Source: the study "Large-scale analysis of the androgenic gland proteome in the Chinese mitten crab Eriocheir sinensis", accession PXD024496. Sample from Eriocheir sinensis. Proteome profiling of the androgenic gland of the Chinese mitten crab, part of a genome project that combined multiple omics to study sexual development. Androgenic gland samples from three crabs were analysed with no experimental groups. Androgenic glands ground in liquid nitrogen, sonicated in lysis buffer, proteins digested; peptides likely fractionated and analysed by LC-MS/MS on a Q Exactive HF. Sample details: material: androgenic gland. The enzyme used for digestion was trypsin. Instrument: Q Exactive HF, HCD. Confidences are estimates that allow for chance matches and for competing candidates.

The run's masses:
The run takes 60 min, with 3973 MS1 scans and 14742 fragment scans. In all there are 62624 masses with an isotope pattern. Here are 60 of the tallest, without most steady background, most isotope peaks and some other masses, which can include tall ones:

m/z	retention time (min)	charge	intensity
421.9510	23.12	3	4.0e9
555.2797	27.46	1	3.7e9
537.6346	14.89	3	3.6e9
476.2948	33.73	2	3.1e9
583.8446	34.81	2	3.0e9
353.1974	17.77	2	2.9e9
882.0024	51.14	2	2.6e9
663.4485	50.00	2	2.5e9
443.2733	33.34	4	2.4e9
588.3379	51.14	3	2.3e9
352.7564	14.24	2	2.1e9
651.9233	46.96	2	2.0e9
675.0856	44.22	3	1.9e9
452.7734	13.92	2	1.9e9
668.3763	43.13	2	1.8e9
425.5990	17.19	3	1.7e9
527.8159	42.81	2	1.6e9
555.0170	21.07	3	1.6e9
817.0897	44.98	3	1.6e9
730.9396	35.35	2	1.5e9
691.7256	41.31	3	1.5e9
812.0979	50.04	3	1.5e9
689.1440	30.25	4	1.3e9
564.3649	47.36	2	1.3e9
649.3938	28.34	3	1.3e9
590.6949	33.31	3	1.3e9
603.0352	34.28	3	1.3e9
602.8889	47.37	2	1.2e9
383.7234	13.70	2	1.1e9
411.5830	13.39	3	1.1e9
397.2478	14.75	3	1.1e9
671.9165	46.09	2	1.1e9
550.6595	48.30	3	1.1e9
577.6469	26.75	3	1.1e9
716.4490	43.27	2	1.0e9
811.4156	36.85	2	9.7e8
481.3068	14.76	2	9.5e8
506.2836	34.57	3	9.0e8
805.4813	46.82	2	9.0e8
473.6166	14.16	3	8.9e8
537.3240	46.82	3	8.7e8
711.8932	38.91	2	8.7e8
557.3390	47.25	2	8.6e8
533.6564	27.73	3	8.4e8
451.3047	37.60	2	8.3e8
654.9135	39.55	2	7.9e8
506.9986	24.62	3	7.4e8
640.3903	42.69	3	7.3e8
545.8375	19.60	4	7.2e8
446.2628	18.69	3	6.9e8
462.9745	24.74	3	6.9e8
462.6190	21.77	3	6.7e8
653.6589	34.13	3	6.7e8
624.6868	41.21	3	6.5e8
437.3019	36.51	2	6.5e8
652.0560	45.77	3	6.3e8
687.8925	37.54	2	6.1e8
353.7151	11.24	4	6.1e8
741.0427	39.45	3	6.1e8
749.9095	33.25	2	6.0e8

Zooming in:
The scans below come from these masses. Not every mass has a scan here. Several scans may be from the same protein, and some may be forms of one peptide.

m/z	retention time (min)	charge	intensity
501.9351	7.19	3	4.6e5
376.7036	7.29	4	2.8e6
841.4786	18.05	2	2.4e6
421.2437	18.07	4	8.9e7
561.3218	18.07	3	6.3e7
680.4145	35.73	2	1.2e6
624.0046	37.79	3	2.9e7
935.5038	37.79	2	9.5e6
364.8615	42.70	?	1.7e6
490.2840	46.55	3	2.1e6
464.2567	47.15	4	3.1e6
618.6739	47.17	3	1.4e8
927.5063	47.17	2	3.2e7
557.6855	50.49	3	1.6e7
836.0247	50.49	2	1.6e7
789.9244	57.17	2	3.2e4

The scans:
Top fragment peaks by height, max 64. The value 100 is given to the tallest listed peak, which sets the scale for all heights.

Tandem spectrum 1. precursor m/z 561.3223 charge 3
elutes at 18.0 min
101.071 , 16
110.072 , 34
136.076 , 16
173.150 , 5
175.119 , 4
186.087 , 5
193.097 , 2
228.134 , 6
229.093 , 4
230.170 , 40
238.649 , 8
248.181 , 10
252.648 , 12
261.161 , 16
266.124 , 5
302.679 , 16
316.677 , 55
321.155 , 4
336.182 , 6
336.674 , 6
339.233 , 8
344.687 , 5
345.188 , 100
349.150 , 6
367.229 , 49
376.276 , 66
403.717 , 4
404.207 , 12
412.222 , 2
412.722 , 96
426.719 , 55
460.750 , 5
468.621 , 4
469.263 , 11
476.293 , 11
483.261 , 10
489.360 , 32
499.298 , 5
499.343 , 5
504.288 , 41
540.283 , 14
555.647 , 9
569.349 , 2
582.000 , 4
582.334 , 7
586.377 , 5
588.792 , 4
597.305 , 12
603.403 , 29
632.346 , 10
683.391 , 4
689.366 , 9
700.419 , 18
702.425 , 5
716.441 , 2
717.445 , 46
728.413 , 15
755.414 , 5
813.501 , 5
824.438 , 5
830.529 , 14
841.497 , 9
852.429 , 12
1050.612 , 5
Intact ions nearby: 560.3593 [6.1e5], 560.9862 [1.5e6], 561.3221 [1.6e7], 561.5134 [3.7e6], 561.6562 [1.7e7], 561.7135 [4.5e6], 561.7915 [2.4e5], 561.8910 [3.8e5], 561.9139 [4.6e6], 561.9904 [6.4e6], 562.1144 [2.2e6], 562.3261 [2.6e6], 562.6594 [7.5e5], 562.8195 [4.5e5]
Ion assignments:
| m/z | ion |
|---|---|
| 101.071 | immonium Q |
| 110.072 | immonium H |
| 136.076 | immonium Y |
| 186.087 | internal QG |
| 228.134 | internal IN |
| 229.093 | internal NN |
| 230.170 | tag ion |
| 252.648 | b2^2 |
| 266.124 | internal HQ |
| 316.677 | b3^2 |
| 336.182 | b4-H2O^2 |
| 336.674 | b4-NH3^2 |
| 339.233 | a1 |
| 345.188 | b4^2 |
| 349.150 | internal QGY |
| 367.229 | b1 |
| 376.276 | y1 |
| 426.719 | b5^2 |
| 476.293 | a2 |
| 483.261 | b6^2 |
| 489.360 | y2 |
| 504.288 | b2 |
| 540.283 | b7^2 |
| 555.647 | precursor-NH3^3 |
| 586.377 | y3-NH3 |
| 588.792 | b8-NH3^2 |
| 597.305 | b8^2 |
| 603.403 | y3 |
| 632.346 | b3 |
| 689.366 | b4 |
| 700.419 | y4-NH3 |
| 717.445 | y4 |
| 813.501 | y5-NH3 |
| 824.438 | a5 |
| 830.529 | y5 |
| 852.429 | b5 |
| 1050.612 | y7 |
Potential peptides:
1. (+229.16)-HHQGYINNLK(+229.16) (confidence 0.99)

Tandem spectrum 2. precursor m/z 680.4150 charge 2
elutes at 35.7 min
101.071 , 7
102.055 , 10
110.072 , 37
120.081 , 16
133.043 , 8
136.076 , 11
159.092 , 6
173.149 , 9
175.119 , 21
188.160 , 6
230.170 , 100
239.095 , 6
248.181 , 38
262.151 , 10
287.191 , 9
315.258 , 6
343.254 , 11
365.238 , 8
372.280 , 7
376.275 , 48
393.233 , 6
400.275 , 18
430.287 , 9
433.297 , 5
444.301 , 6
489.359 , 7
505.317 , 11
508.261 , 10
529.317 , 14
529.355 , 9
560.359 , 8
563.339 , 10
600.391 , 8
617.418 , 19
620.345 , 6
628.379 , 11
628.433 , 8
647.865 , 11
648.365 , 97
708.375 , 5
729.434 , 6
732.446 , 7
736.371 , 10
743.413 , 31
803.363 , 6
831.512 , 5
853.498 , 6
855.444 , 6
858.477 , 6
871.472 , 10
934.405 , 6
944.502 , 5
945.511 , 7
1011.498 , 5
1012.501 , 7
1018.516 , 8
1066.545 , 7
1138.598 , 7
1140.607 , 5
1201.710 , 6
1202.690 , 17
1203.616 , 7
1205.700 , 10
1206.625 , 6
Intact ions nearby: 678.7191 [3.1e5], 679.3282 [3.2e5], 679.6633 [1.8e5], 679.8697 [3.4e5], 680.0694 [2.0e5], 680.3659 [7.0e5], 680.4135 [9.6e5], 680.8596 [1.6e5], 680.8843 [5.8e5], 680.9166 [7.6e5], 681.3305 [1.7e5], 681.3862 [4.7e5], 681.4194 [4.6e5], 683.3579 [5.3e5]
Ion assignments:
| m/z | ion |
|---|---|
| 101.071 | immonium Q |
| 102.055 | immonium E |
| 230.170 | tag ion |
| 287.191 | b1 |
| 372.280 | a2 |
| 376.275 | y1 |
| 400.275 | b2 |
| 489.359 | y2 |
| 529.317 | b3 |
| 600.391 | y3-NH3 |
| 617.418 | y3 |
| 732.446 | y4 |
| 743.413 | b5 |
| 831.512 | y5 |
| 871.472 | b6 |
Potential peptides:
1. (+229.16)-GIEVDQIK(+229.16) (confidence 0.99)

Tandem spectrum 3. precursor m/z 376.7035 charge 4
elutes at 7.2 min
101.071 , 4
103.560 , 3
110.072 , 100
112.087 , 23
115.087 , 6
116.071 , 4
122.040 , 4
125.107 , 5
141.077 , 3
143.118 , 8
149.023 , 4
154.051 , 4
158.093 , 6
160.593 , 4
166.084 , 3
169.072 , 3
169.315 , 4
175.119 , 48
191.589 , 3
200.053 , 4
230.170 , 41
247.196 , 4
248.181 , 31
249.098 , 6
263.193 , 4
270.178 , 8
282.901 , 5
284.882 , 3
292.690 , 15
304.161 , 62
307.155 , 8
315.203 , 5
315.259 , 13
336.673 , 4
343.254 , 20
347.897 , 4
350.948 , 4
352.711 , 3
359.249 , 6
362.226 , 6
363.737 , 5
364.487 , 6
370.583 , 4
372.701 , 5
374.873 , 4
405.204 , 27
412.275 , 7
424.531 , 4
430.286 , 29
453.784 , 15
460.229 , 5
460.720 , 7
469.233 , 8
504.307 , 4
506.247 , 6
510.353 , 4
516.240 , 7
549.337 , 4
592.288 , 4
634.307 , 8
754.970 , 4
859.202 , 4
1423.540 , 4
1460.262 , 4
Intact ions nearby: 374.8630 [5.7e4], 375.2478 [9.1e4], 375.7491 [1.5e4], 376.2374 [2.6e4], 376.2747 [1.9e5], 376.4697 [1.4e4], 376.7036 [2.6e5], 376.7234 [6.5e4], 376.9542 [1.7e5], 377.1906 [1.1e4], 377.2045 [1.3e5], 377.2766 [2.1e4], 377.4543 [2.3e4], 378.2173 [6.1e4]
Ion assignments:
| m/z | ion |
|---|---|
| 101.071 | immonium Q |
| 110.072 | immonium H |
| 112.087 | immonium R-NH3 |
| 158.093 | y1-NH3 |
| 175.119 | y1 |
| 230.170 | tag ion |
| 304.161 | y2 |
| 315.259 | a1 |
| 336.673 | y5^2 |
| 343.254 | b1 |
| 405.204 | y6^2 |
| 412.275 | b2-H2O |
| 430.286 | b2 |
| 460.229 | y7-H2O^2 |
| 460.720 | y7-NH3^2 |
| 469.233 | y7^2 |
| 506.247 | internal HRPD |
| 516.240 | y4 |
| 549.337 | b3-H2O |
Potential peptides:
1. (+229.16)-LSHQHRPDER (confidence 0.99)

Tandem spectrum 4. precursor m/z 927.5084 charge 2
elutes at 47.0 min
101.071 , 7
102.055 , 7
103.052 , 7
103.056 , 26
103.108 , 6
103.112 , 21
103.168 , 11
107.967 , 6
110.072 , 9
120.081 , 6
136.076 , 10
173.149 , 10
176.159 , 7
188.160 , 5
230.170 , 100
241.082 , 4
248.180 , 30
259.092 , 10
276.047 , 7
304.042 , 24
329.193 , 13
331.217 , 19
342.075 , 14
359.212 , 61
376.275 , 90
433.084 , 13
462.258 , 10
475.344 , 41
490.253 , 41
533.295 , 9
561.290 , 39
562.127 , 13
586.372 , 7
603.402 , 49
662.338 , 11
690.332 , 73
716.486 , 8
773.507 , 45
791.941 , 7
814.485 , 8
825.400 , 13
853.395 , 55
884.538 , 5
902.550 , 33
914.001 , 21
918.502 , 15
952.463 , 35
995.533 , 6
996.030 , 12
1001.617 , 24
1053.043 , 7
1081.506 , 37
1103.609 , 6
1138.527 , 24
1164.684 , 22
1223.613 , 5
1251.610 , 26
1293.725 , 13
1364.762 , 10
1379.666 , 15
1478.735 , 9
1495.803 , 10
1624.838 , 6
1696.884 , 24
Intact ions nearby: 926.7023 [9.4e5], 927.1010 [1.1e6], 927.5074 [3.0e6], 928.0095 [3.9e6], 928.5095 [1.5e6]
Ion assignments:
| m/z | ion |
|---|---|
| 101.071 | immonium Q |
| 102.055 | immonium E |
| 136.076 | immonium Y |
| 230.170 | tag ion |
| 331.217 | a1 |
| 359.212 | b1 |
| 376.275 | y1 |
| 462.258 | a2 |
| 475.344 | y2 |
| 490.253 | b2 |
| 533.295 | a3 |
| 561.290 | b3 |
| 586.372 | y3-NH3 |
| 603.402 | y3 |
| 662.338 | a4 |
| 690.332 | b4 |
| 716.486 | y4 |
| 773.507 | y5 |
| 825.400 | a5 |
| 853.395 | b5 |
| 884.538 | y6-H2O |
| 902.550 | y6 |
| 918.502 | precursor-H2O^2 |
| 952.463 | b6 |
| 1001.617 | y7 |
| 1081.506 | b7 |
| 1138.527 | b8 |
| 1164.684 | y8 |
| 1223.613 | a9 |
| 1251.610 | b9 |
| 1293.725 | y9 |
| 1364.762 | y10 |
| 1379.666 | b10 |
| 1478.735 | b11 |
| 1495.803 | y11 |
Potential peptides:
1. (+229.16)-EMAEYVEGIQVK(+229.16) (confidence 0.99)

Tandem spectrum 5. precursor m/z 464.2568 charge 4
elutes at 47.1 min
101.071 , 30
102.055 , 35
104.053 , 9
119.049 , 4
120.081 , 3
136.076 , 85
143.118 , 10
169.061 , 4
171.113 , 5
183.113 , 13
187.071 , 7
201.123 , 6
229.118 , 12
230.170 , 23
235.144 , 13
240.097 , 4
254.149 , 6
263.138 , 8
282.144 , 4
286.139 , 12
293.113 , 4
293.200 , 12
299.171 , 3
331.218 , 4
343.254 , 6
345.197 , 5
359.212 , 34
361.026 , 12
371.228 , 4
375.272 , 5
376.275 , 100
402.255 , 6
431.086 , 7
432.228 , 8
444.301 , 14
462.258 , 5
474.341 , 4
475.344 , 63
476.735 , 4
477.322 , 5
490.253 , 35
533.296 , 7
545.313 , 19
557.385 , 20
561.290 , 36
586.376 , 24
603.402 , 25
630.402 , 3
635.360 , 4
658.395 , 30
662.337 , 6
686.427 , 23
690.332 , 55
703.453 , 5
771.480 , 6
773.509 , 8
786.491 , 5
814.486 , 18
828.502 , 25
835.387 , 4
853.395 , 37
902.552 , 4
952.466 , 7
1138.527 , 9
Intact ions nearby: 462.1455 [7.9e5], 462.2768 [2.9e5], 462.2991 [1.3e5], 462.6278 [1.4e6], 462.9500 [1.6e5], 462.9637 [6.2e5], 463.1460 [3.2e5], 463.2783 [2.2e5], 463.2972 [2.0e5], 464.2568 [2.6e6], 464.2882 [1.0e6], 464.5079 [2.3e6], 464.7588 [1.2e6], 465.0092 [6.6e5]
Same neutral mass as scan 4, in a different charge state and at about the same time. Shared peaks include that scan's b5, b6, b8, y1, y2, y3, y5 and y6.
Ion assignments:
| m/z | ion |
|---|---|
| 101.071 | immonium Q |
| 102.055 | immonium E |
| 104.053 | immonium M |
| 136.076 | immonium Y |
| 143.118 | internal GI-CO |
| 169.061 | internal EG-H2O |
| 171.113 | internal GI |
| 187.071 | internal EG |
| 201.123 | internal VE-CO |
| 229.118 | internal VE |
| 230.170 | tag ion |
| 235.144 | internal YV-CO |
| 263.138 | internal YV |
| 286.139 | internal VEG |
| 293.113 | internal EY |
| 299.171 | internal GIQ |
| 331.218 | a1 |
| 359.212 | b1 |
| 376.275 | y1 |
| 462.258 | a2 |
| 475.344 | y2 |
| 490.253 | b2 |
| 533.296 | a3 |
| 561.290 | b3 |
| 586.376 | y3-NH3 |
| 603.402 | y3 |
| 662.337 | a4 |
| 690.332 | b4 |
| 773.509 | y5 |
| 835.387 | b5-H2O |
| 853.395 | b5 |
| 902.552 | y6 |
| 952.466 | b6 |
| 1138.527 | b8 |
Potential peptides:
1. (+229.16)-EMAEYVEGIQVK(+229.16) (confidence 0.99)

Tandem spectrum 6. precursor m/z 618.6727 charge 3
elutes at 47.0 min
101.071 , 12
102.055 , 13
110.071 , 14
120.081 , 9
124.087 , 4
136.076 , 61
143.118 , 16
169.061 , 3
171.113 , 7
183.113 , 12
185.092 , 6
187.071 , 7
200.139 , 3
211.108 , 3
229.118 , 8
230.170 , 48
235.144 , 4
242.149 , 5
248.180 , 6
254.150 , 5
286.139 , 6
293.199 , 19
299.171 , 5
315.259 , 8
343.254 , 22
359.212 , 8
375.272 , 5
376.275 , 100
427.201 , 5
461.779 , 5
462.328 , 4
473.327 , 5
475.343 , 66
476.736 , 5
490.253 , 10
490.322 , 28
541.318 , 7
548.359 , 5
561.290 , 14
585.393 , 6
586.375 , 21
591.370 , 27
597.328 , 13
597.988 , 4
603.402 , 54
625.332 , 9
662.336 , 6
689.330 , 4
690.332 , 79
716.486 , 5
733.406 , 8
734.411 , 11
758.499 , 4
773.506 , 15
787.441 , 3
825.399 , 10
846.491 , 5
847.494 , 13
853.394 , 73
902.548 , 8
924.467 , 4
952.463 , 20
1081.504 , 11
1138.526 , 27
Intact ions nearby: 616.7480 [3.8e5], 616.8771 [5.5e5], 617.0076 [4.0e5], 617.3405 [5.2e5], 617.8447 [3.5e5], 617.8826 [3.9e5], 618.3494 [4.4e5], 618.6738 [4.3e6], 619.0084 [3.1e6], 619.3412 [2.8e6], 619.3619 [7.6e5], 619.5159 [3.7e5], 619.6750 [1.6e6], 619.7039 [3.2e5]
Same neutral mass as scan 5, at another charge and at about the same time. The peaks in common include that scan's b5, b6, b8, y1, y2, y3, y5 and y6.
Ion assignments:
| m/z | ion |
|---|---|
| 101.071 | immonium Q |
| 102.055 | immonium E |
| 136.076 | immonium Y |
| 143.118 | internal GI-CO |
| 169.061 | internal EG-H2O |
| 171.113 | internal GI |
| 187.071 | internal EG |
| 211.108 | internal VE-H2O |
| 229.118 | internal VE |
| 230.170 | tag ion |
| 242.149 | internal IQ |
| 286.139 | internal VEG |
| 299.171 | internal GIQ |
| 359.212 | b1 |
| 376.275 | y1 |
| 475.343 | y2 |
| 490.253 | b2 |
| 561.290 | b3 |
| 585.393 | y3-H2O |
| 586.375 | y3-NH3 |
| 603.402 | y3 |
| 662.336 | a4 |
| 690.332 | b4 |
| 716.486 | y4 |
| 773.506 | y5 |
| 825.399 | a5 |
| 853.394 | b5 |
| 902.548 | y6 |
| 924.467 | a6 |
| 952.463 | b6 |
| 1081.504 | b7 |
| 1138.526 | b8 |
Potential peptides:
1. (+229.16)-EMAEYVEGIQVK(+229.16) (confidence 0.99)

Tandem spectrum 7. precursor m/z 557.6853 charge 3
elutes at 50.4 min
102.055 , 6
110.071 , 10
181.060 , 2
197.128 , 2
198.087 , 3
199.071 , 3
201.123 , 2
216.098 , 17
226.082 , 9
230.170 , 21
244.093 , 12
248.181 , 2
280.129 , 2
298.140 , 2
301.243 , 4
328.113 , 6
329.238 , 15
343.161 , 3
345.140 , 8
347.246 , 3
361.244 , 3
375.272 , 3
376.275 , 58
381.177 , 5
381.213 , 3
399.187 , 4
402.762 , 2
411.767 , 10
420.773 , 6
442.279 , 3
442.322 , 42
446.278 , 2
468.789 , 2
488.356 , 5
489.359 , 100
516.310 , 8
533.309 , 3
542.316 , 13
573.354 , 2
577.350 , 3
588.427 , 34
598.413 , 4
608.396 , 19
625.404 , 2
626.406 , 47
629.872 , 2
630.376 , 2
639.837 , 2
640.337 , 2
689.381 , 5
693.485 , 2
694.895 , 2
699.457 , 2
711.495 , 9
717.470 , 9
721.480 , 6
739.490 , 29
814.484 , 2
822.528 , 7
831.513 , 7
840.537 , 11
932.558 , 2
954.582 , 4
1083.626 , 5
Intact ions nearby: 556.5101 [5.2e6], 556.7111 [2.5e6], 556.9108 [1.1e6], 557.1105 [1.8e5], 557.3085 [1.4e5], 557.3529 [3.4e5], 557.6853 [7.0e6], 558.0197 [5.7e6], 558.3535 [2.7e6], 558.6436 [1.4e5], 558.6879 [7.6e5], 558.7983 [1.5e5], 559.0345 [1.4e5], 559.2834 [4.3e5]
Ion assignments:
| m/z | ion |
|---|---|
| 102.055 | immonium E |
| 198.087 | internal TN-H2O |
| 201.123 | internal SI |
| 216.098 | internal TN |
| 226.082 | internal NE-H2O |
| 230.170 | tag ion |
| 244.093 | internal NE |
| 301.243 | a1 |
| 329.238 | b1 |
| 343.161 | internal NEV |
| 345.140 | internal TNE |
| 376.275 | y1 |
| 442.322 | b2 |
| 489.359 | y2 |
| 588.427 | y3 |
| 598.413 | a4 |
| 608.396 | b4-H2O |
| 626.406 | b4 |
| 699.457 | y4-H2O |
| 711.495 | a5 |
| 717.470 | y4 |
| 721.480 | b5-H2O |
| 739.490 | b5 |
| 814.484 | y5-NH3 |
| 822.528 | b6-H2O |
| 831.513 | y5 |
| 840.537 | b6 |
| 932.558 | y6 |
| 954.582 | b7 |
| 1083.626 | b8 |
Potential peptides:
1. (+229.16)-VLPSITNEVLK(+229.16) (confidence 0.99)

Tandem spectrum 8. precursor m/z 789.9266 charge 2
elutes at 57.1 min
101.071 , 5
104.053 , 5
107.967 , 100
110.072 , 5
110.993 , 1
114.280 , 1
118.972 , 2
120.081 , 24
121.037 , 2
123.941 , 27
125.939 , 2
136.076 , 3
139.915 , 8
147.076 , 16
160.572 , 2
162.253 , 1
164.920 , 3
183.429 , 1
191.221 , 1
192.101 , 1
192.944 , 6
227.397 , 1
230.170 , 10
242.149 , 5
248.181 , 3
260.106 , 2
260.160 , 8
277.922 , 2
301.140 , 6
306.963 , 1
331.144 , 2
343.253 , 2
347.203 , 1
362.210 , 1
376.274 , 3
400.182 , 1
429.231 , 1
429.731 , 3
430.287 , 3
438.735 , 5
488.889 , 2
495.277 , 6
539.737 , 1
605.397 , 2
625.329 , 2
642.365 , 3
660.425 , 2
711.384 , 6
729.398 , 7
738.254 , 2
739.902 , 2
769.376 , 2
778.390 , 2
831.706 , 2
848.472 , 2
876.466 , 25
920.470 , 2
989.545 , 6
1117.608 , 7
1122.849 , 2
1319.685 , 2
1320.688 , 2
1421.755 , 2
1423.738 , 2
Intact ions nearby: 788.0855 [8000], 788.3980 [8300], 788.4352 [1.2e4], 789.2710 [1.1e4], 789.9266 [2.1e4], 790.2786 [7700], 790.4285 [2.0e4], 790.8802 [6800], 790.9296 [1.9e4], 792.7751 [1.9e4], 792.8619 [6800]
Ion assignments:
| m/z | ion |
|---|---|
| 101.071 | immonium Q |
| 104.053 | immonium M |
| 120.081 | immonium F |
| 147.076 | y1 |
| 230.170 | tag ion |
| 242.149 | y2-H2O |
| 260.160 | y2 |
| 331.144 | internal QMA |
| 343.253 | b1 |
| 430.287 | b2 |
| 642.365 | b4 |
| 711.384 | b5-H2O |
| 729.398 | b5 |
| 848.472 | a6 |
| 876.466 | b6 |
| 989.545 | b7 |
| 1117.608 | b8 |
| 1319.685 | b10 |
| 1320.688 | b10 M+1 |
Potential peptides:
1. (+229.16)-LSPDSFLQMAIQ (confidence 0.99)

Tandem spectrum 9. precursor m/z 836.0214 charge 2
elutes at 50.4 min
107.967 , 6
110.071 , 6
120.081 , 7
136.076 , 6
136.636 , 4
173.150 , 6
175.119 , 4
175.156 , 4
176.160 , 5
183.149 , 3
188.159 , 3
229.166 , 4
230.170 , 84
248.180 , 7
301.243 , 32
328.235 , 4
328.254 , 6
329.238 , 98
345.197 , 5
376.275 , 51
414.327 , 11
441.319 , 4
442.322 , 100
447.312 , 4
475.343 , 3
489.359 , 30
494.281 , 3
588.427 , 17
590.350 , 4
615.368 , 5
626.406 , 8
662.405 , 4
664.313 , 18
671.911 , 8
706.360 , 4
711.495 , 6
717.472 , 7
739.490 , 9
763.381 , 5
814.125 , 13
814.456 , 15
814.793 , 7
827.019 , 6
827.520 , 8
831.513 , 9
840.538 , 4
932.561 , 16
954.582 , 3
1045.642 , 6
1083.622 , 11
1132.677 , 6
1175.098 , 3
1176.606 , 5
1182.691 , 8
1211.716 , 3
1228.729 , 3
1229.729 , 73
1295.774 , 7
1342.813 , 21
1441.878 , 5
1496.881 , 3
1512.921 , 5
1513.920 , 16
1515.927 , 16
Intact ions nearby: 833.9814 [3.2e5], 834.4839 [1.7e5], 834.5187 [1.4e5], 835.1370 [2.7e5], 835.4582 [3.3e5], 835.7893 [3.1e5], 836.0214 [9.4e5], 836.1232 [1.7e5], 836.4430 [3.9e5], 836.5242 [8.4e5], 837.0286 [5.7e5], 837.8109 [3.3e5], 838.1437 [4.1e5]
Same neutral mass as scan 7, at another charge and at about the same time. Shared peaks include that scan's b7, b8, y1, y2, y3, y4, y5 and y6.
Ion assignments:
| m/z | ion |
|---|---|
| 230.170 | tag ion |
| 301.243 | a1 |
| 329.238 | b1 |
| 376.275 | y1 |
| 414.327 | a2 |
| 442.322 | b2 |
| 489.359 | y2 |
| 588.427 | y3 |
| 615.368 | y9^2 |
| 626.406 | b4 |
| 671.911 | y10^2 |
| 711.495 | a5 |
| 717.472 | y4 |
| 739.490 | b5 |
| 827.019 | precursor-H2O^2 |
| 827.520 | precursor-H2O^2 M+1 |
| 831.513 | y5 |
| 840.538 | b6 |
| 932.561 | y6 |
| 954.582 | b7 |
| 1045.642 | y7 |
| 1083.622 | b8 |
| 1132.677 | y8 |
| 1182.691 | b9 |
| 1211.716 | y9-H2O |
| 1229.729 | y9 |
| 1295.774 | b10 |
| 1342.813 | y10 |
Potential peptides:
1. (+229.16)-VLPSITNEVLK(+229.16) (confidence 0.99)

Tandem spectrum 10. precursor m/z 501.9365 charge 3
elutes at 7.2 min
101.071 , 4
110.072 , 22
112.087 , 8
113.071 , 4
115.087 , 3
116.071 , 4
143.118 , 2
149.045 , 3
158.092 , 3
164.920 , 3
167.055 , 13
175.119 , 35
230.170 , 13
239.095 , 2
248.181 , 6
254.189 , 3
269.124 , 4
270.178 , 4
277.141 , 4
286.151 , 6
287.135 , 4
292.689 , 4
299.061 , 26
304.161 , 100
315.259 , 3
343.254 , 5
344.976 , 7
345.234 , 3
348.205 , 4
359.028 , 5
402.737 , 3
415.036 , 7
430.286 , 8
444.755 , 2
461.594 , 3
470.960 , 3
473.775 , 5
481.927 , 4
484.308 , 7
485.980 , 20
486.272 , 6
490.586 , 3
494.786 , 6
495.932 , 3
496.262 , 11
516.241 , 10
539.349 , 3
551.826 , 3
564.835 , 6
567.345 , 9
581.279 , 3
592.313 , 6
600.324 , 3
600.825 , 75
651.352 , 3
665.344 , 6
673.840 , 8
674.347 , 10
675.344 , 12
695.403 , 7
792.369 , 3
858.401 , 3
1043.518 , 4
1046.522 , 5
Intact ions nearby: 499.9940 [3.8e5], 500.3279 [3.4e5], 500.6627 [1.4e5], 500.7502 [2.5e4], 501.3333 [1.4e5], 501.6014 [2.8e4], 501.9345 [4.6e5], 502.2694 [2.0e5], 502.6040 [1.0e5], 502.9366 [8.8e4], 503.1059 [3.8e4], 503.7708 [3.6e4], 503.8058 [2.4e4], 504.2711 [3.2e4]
The same neutral mass as scan 3, in a different charge state and at about the same time. Shared peaks include scan 3's b1, b2, y1, y2 and y4.
Ion assignments:
| m/z | ion |
|---|---|
| 101.071 | immonium Q |
| 110.072 | immonium H |
| 112.087 | immonium R-NH3 |
| 158.092 | y1-NH3 |
| 175.119 | y1 |
| 230.170 | tag ion |
| 286.151 | y2-H2O |
| 287.135 | y2-NH3 |
| 304.161 | y2 |
| 315.259 | a1 |
| 343.254 | b1 |
| 348.205 | b4^2 |
| 430.286 | b2 |
| 486.272 | b6-NH3^2 |
| 494.786 | b6^2 |
| 495.932 | precursor-H2O^3 |
| 496.262 | precursor-NH3^3 |
| 516.241 | y4 |
| 539.349 | a3 |
| 567.345 | b3 |
| 581.279 | y9^2 |
| 592.313 | b8-NH3^2 |
| 600.825 | b8^2 |
| 665.344 | b9^2 |
| 695.403 | b4 |
| 792.369 | y6-NH3 |
Potential peptides:
1. (+229.16)-LSHQHRPDER (confidence 0.99)

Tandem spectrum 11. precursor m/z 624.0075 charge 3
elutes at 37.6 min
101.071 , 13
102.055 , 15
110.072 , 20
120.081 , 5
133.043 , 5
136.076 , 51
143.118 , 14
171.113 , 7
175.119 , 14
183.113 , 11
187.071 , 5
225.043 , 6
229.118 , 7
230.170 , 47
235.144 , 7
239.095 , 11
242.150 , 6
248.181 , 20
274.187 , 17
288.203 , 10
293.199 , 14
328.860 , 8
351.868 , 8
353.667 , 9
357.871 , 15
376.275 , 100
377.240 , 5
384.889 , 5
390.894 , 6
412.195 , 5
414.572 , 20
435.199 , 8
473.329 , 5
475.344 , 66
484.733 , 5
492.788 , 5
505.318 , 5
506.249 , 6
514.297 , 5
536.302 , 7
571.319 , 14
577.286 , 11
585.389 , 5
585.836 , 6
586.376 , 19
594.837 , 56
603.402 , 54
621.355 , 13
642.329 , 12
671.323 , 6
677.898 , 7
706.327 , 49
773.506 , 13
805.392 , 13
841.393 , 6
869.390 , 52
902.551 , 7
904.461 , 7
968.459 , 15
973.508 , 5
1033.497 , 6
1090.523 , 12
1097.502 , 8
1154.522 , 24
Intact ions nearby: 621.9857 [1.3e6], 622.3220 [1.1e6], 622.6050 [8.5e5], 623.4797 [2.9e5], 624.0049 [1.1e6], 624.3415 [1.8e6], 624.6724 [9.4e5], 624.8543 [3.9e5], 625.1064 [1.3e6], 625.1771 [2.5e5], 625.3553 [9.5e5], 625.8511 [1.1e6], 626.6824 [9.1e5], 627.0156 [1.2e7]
Compared with scan 4, this peptide measures about 16.00 Da heavier. Shared peaks include scan 4's y1, y2, y3, y5 and y6. Shifted by that mass: that scan's b2 to 506.249, b3 to 577.286, b4 to 706.327, b5 to 869.390, b6 to 968.459.
Ion assignments:
| m/z | ion |
|---|---|
| 101.071 | immonium Q |
| 102.055 | immonium E |
| 136.076 | immonium Y |
| 143.118 | internal GI-CO |
| 171.113 | internal GI |
| 187.071 | internal EG |
| 229.118 | internal VE |
| 230.170 | tag ion |
| 242.150 | internal IQ |
| 376.275 | y1 |
| 475.344 | y2 |
| 506.249 | b2 |
| 577.286 | b3 |
| 585.389 | y3-H2O |
| 586.376 | y3-NH3 |
| 603.402 | y3 |
| 642.329 | b4-CH4SO |
| 706.327 | b4 |
| 773.506 | y5 |
| 805.392 | b5-CH4SO |
| 841.393 | a5 |
| 869.390 | b5 |
| 902.551 | y6 |
| 904.461 | b6-CH4SO |
| 968.459 | b6 |
| 1033.497 | b7-CH4SO |
| 1090.523 | b8-CH4SO |
| 1097.502 | b7 |
| 1154.522 | b8 |
Potential peptides:
1. (+229.16)-EM(+15.99)AEYVEGIQVK(+229.16) (confidence 0.99)

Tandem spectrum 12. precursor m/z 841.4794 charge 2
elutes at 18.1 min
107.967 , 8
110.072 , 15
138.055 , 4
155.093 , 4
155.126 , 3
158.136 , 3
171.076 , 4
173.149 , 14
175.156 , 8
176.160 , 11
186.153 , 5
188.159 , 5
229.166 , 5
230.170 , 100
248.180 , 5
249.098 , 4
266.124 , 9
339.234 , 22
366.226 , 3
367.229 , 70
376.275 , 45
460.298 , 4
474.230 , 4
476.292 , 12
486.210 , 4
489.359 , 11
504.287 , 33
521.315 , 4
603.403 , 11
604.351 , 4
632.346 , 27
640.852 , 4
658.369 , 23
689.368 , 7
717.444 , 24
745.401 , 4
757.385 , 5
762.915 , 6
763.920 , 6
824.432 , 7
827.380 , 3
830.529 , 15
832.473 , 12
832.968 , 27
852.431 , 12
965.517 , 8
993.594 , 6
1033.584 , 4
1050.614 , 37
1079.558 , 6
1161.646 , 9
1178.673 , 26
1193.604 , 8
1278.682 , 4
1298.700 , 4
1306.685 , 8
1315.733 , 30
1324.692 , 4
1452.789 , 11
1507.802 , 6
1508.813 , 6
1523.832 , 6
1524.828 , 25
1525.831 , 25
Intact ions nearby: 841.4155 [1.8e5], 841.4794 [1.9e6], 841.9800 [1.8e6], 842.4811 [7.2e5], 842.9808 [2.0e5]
Same neutral mass as scan 1, at another charge and at about the same time. Recurring here: that scan's b4, b5, y1, y2, y3, y4, y5 and y7.
Ion assignments:
| m/z | ion |
|---|---|
| 110.072 | immonium H |
| 230.170 | tag ion |
| 266.124 | internal HQ |
| 339.234 | a1 |
| 367.229 | b1 |
| 376.275 | y1 |
| 476.292 | a2 |
| 486.210 | internal HQGY |
| 489.359 | y2 |
| 504.287 | b2 |
| 603.403 | y3 |
| 604.351 | a3 |
| 632.346 | b3 |
| 658.369 | y9^2 |
| 689.368 | b4 |
| 717.444 | y4 |
| 824.432 | a5 |
| 830.529 | y5 |
| 832.473 | precursor-H2O^2 |
| 832.968 | precursor-NH3^2 |
| 852.431 | b5 |
| 965.517 | b6 |
| 993.594 | y6 |
| 1033.584 | y7-NH3 |
| 1050.614 | y7 |
| 1079.558 | b7 |
| 1161.646 | y8-NH3 |
| 1178.673 | y8 |
| 1193.604 | b8 |
| 1278.682 | a9 |
| 1298.700 | y9-NH3 |
| 1306.685 | b9 |
| 1315.733 | y9 |
Potential peptides:
1. (+229.16)-HHQGYINNLK(+229.16) (confidence 0.99)

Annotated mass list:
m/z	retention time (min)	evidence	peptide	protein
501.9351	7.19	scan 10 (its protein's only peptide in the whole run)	(+229.16)-LSHQHRPDER	Myosin essential light chain (I6LKT3) (rests on one peptide)
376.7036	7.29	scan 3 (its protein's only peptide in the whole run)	(+229.16)-LSHQHRPDER	Myosin essential light chain (I6LKT3) (rests on one peptide)
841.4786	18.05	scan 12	(+229.16)-HHQGYINNLK(+229.16)	MnSOD
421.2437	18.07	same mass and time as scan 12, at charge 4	(+229.16)-HHQGYINNLK(+229.16)	MnSOD
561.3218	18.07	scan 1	(+229.16)-HHQGYINNLK(+229.16)	MnSOD
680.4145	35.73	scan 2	(+229.16)-GIEVDQIK(+229.16)	MnSOD
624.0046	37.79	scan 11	(+229.16)-EM(+15.99)AEYVEGIQVK(+229.16)	MnSOD
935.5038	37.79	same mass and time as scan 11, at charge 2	(+229.16)-EM(+15.99)AEYVEGIQVK(+229.16)	MnSOD
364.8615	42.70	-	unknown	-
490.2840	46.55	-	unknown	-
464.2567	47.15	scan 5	(+229.16)-EMAEYVEGIQVK(+229.16)	MnSOD
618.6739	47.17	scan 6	(+229.16)-EMAEYVEGIQVK(+229.16)	MnSOD
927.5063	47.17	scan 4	(+229.16)-EMAEYVEGIQVK(+229.16)	MnSOD
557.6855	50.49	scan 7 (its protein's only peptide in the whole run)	(+229.16)-VLPSITNEVLK(+229.16)	Prohibitin (I1E3K0) (rests on one peptide)
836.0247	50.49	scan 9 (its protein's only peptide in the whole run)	(+229.16)-VLPSITNEVLK(+229.16)	Prohibitin (I1E3K0) (rests on one peptide)
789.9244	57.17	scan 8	(+229.16)-LSPDSFLQMAIQ	Carnitine O-acetyltransferase (A0A3S7SHI6)

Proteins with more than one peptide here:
- Scans 1, 2, 4, 5, 6, 11 and 12: 3 peptides of superoxide dismutase (MnSOD, I6LKW8, Eriocheir sinensis). These scans cover residues 20-27, 43-54 and 114-123 of its 286 residues.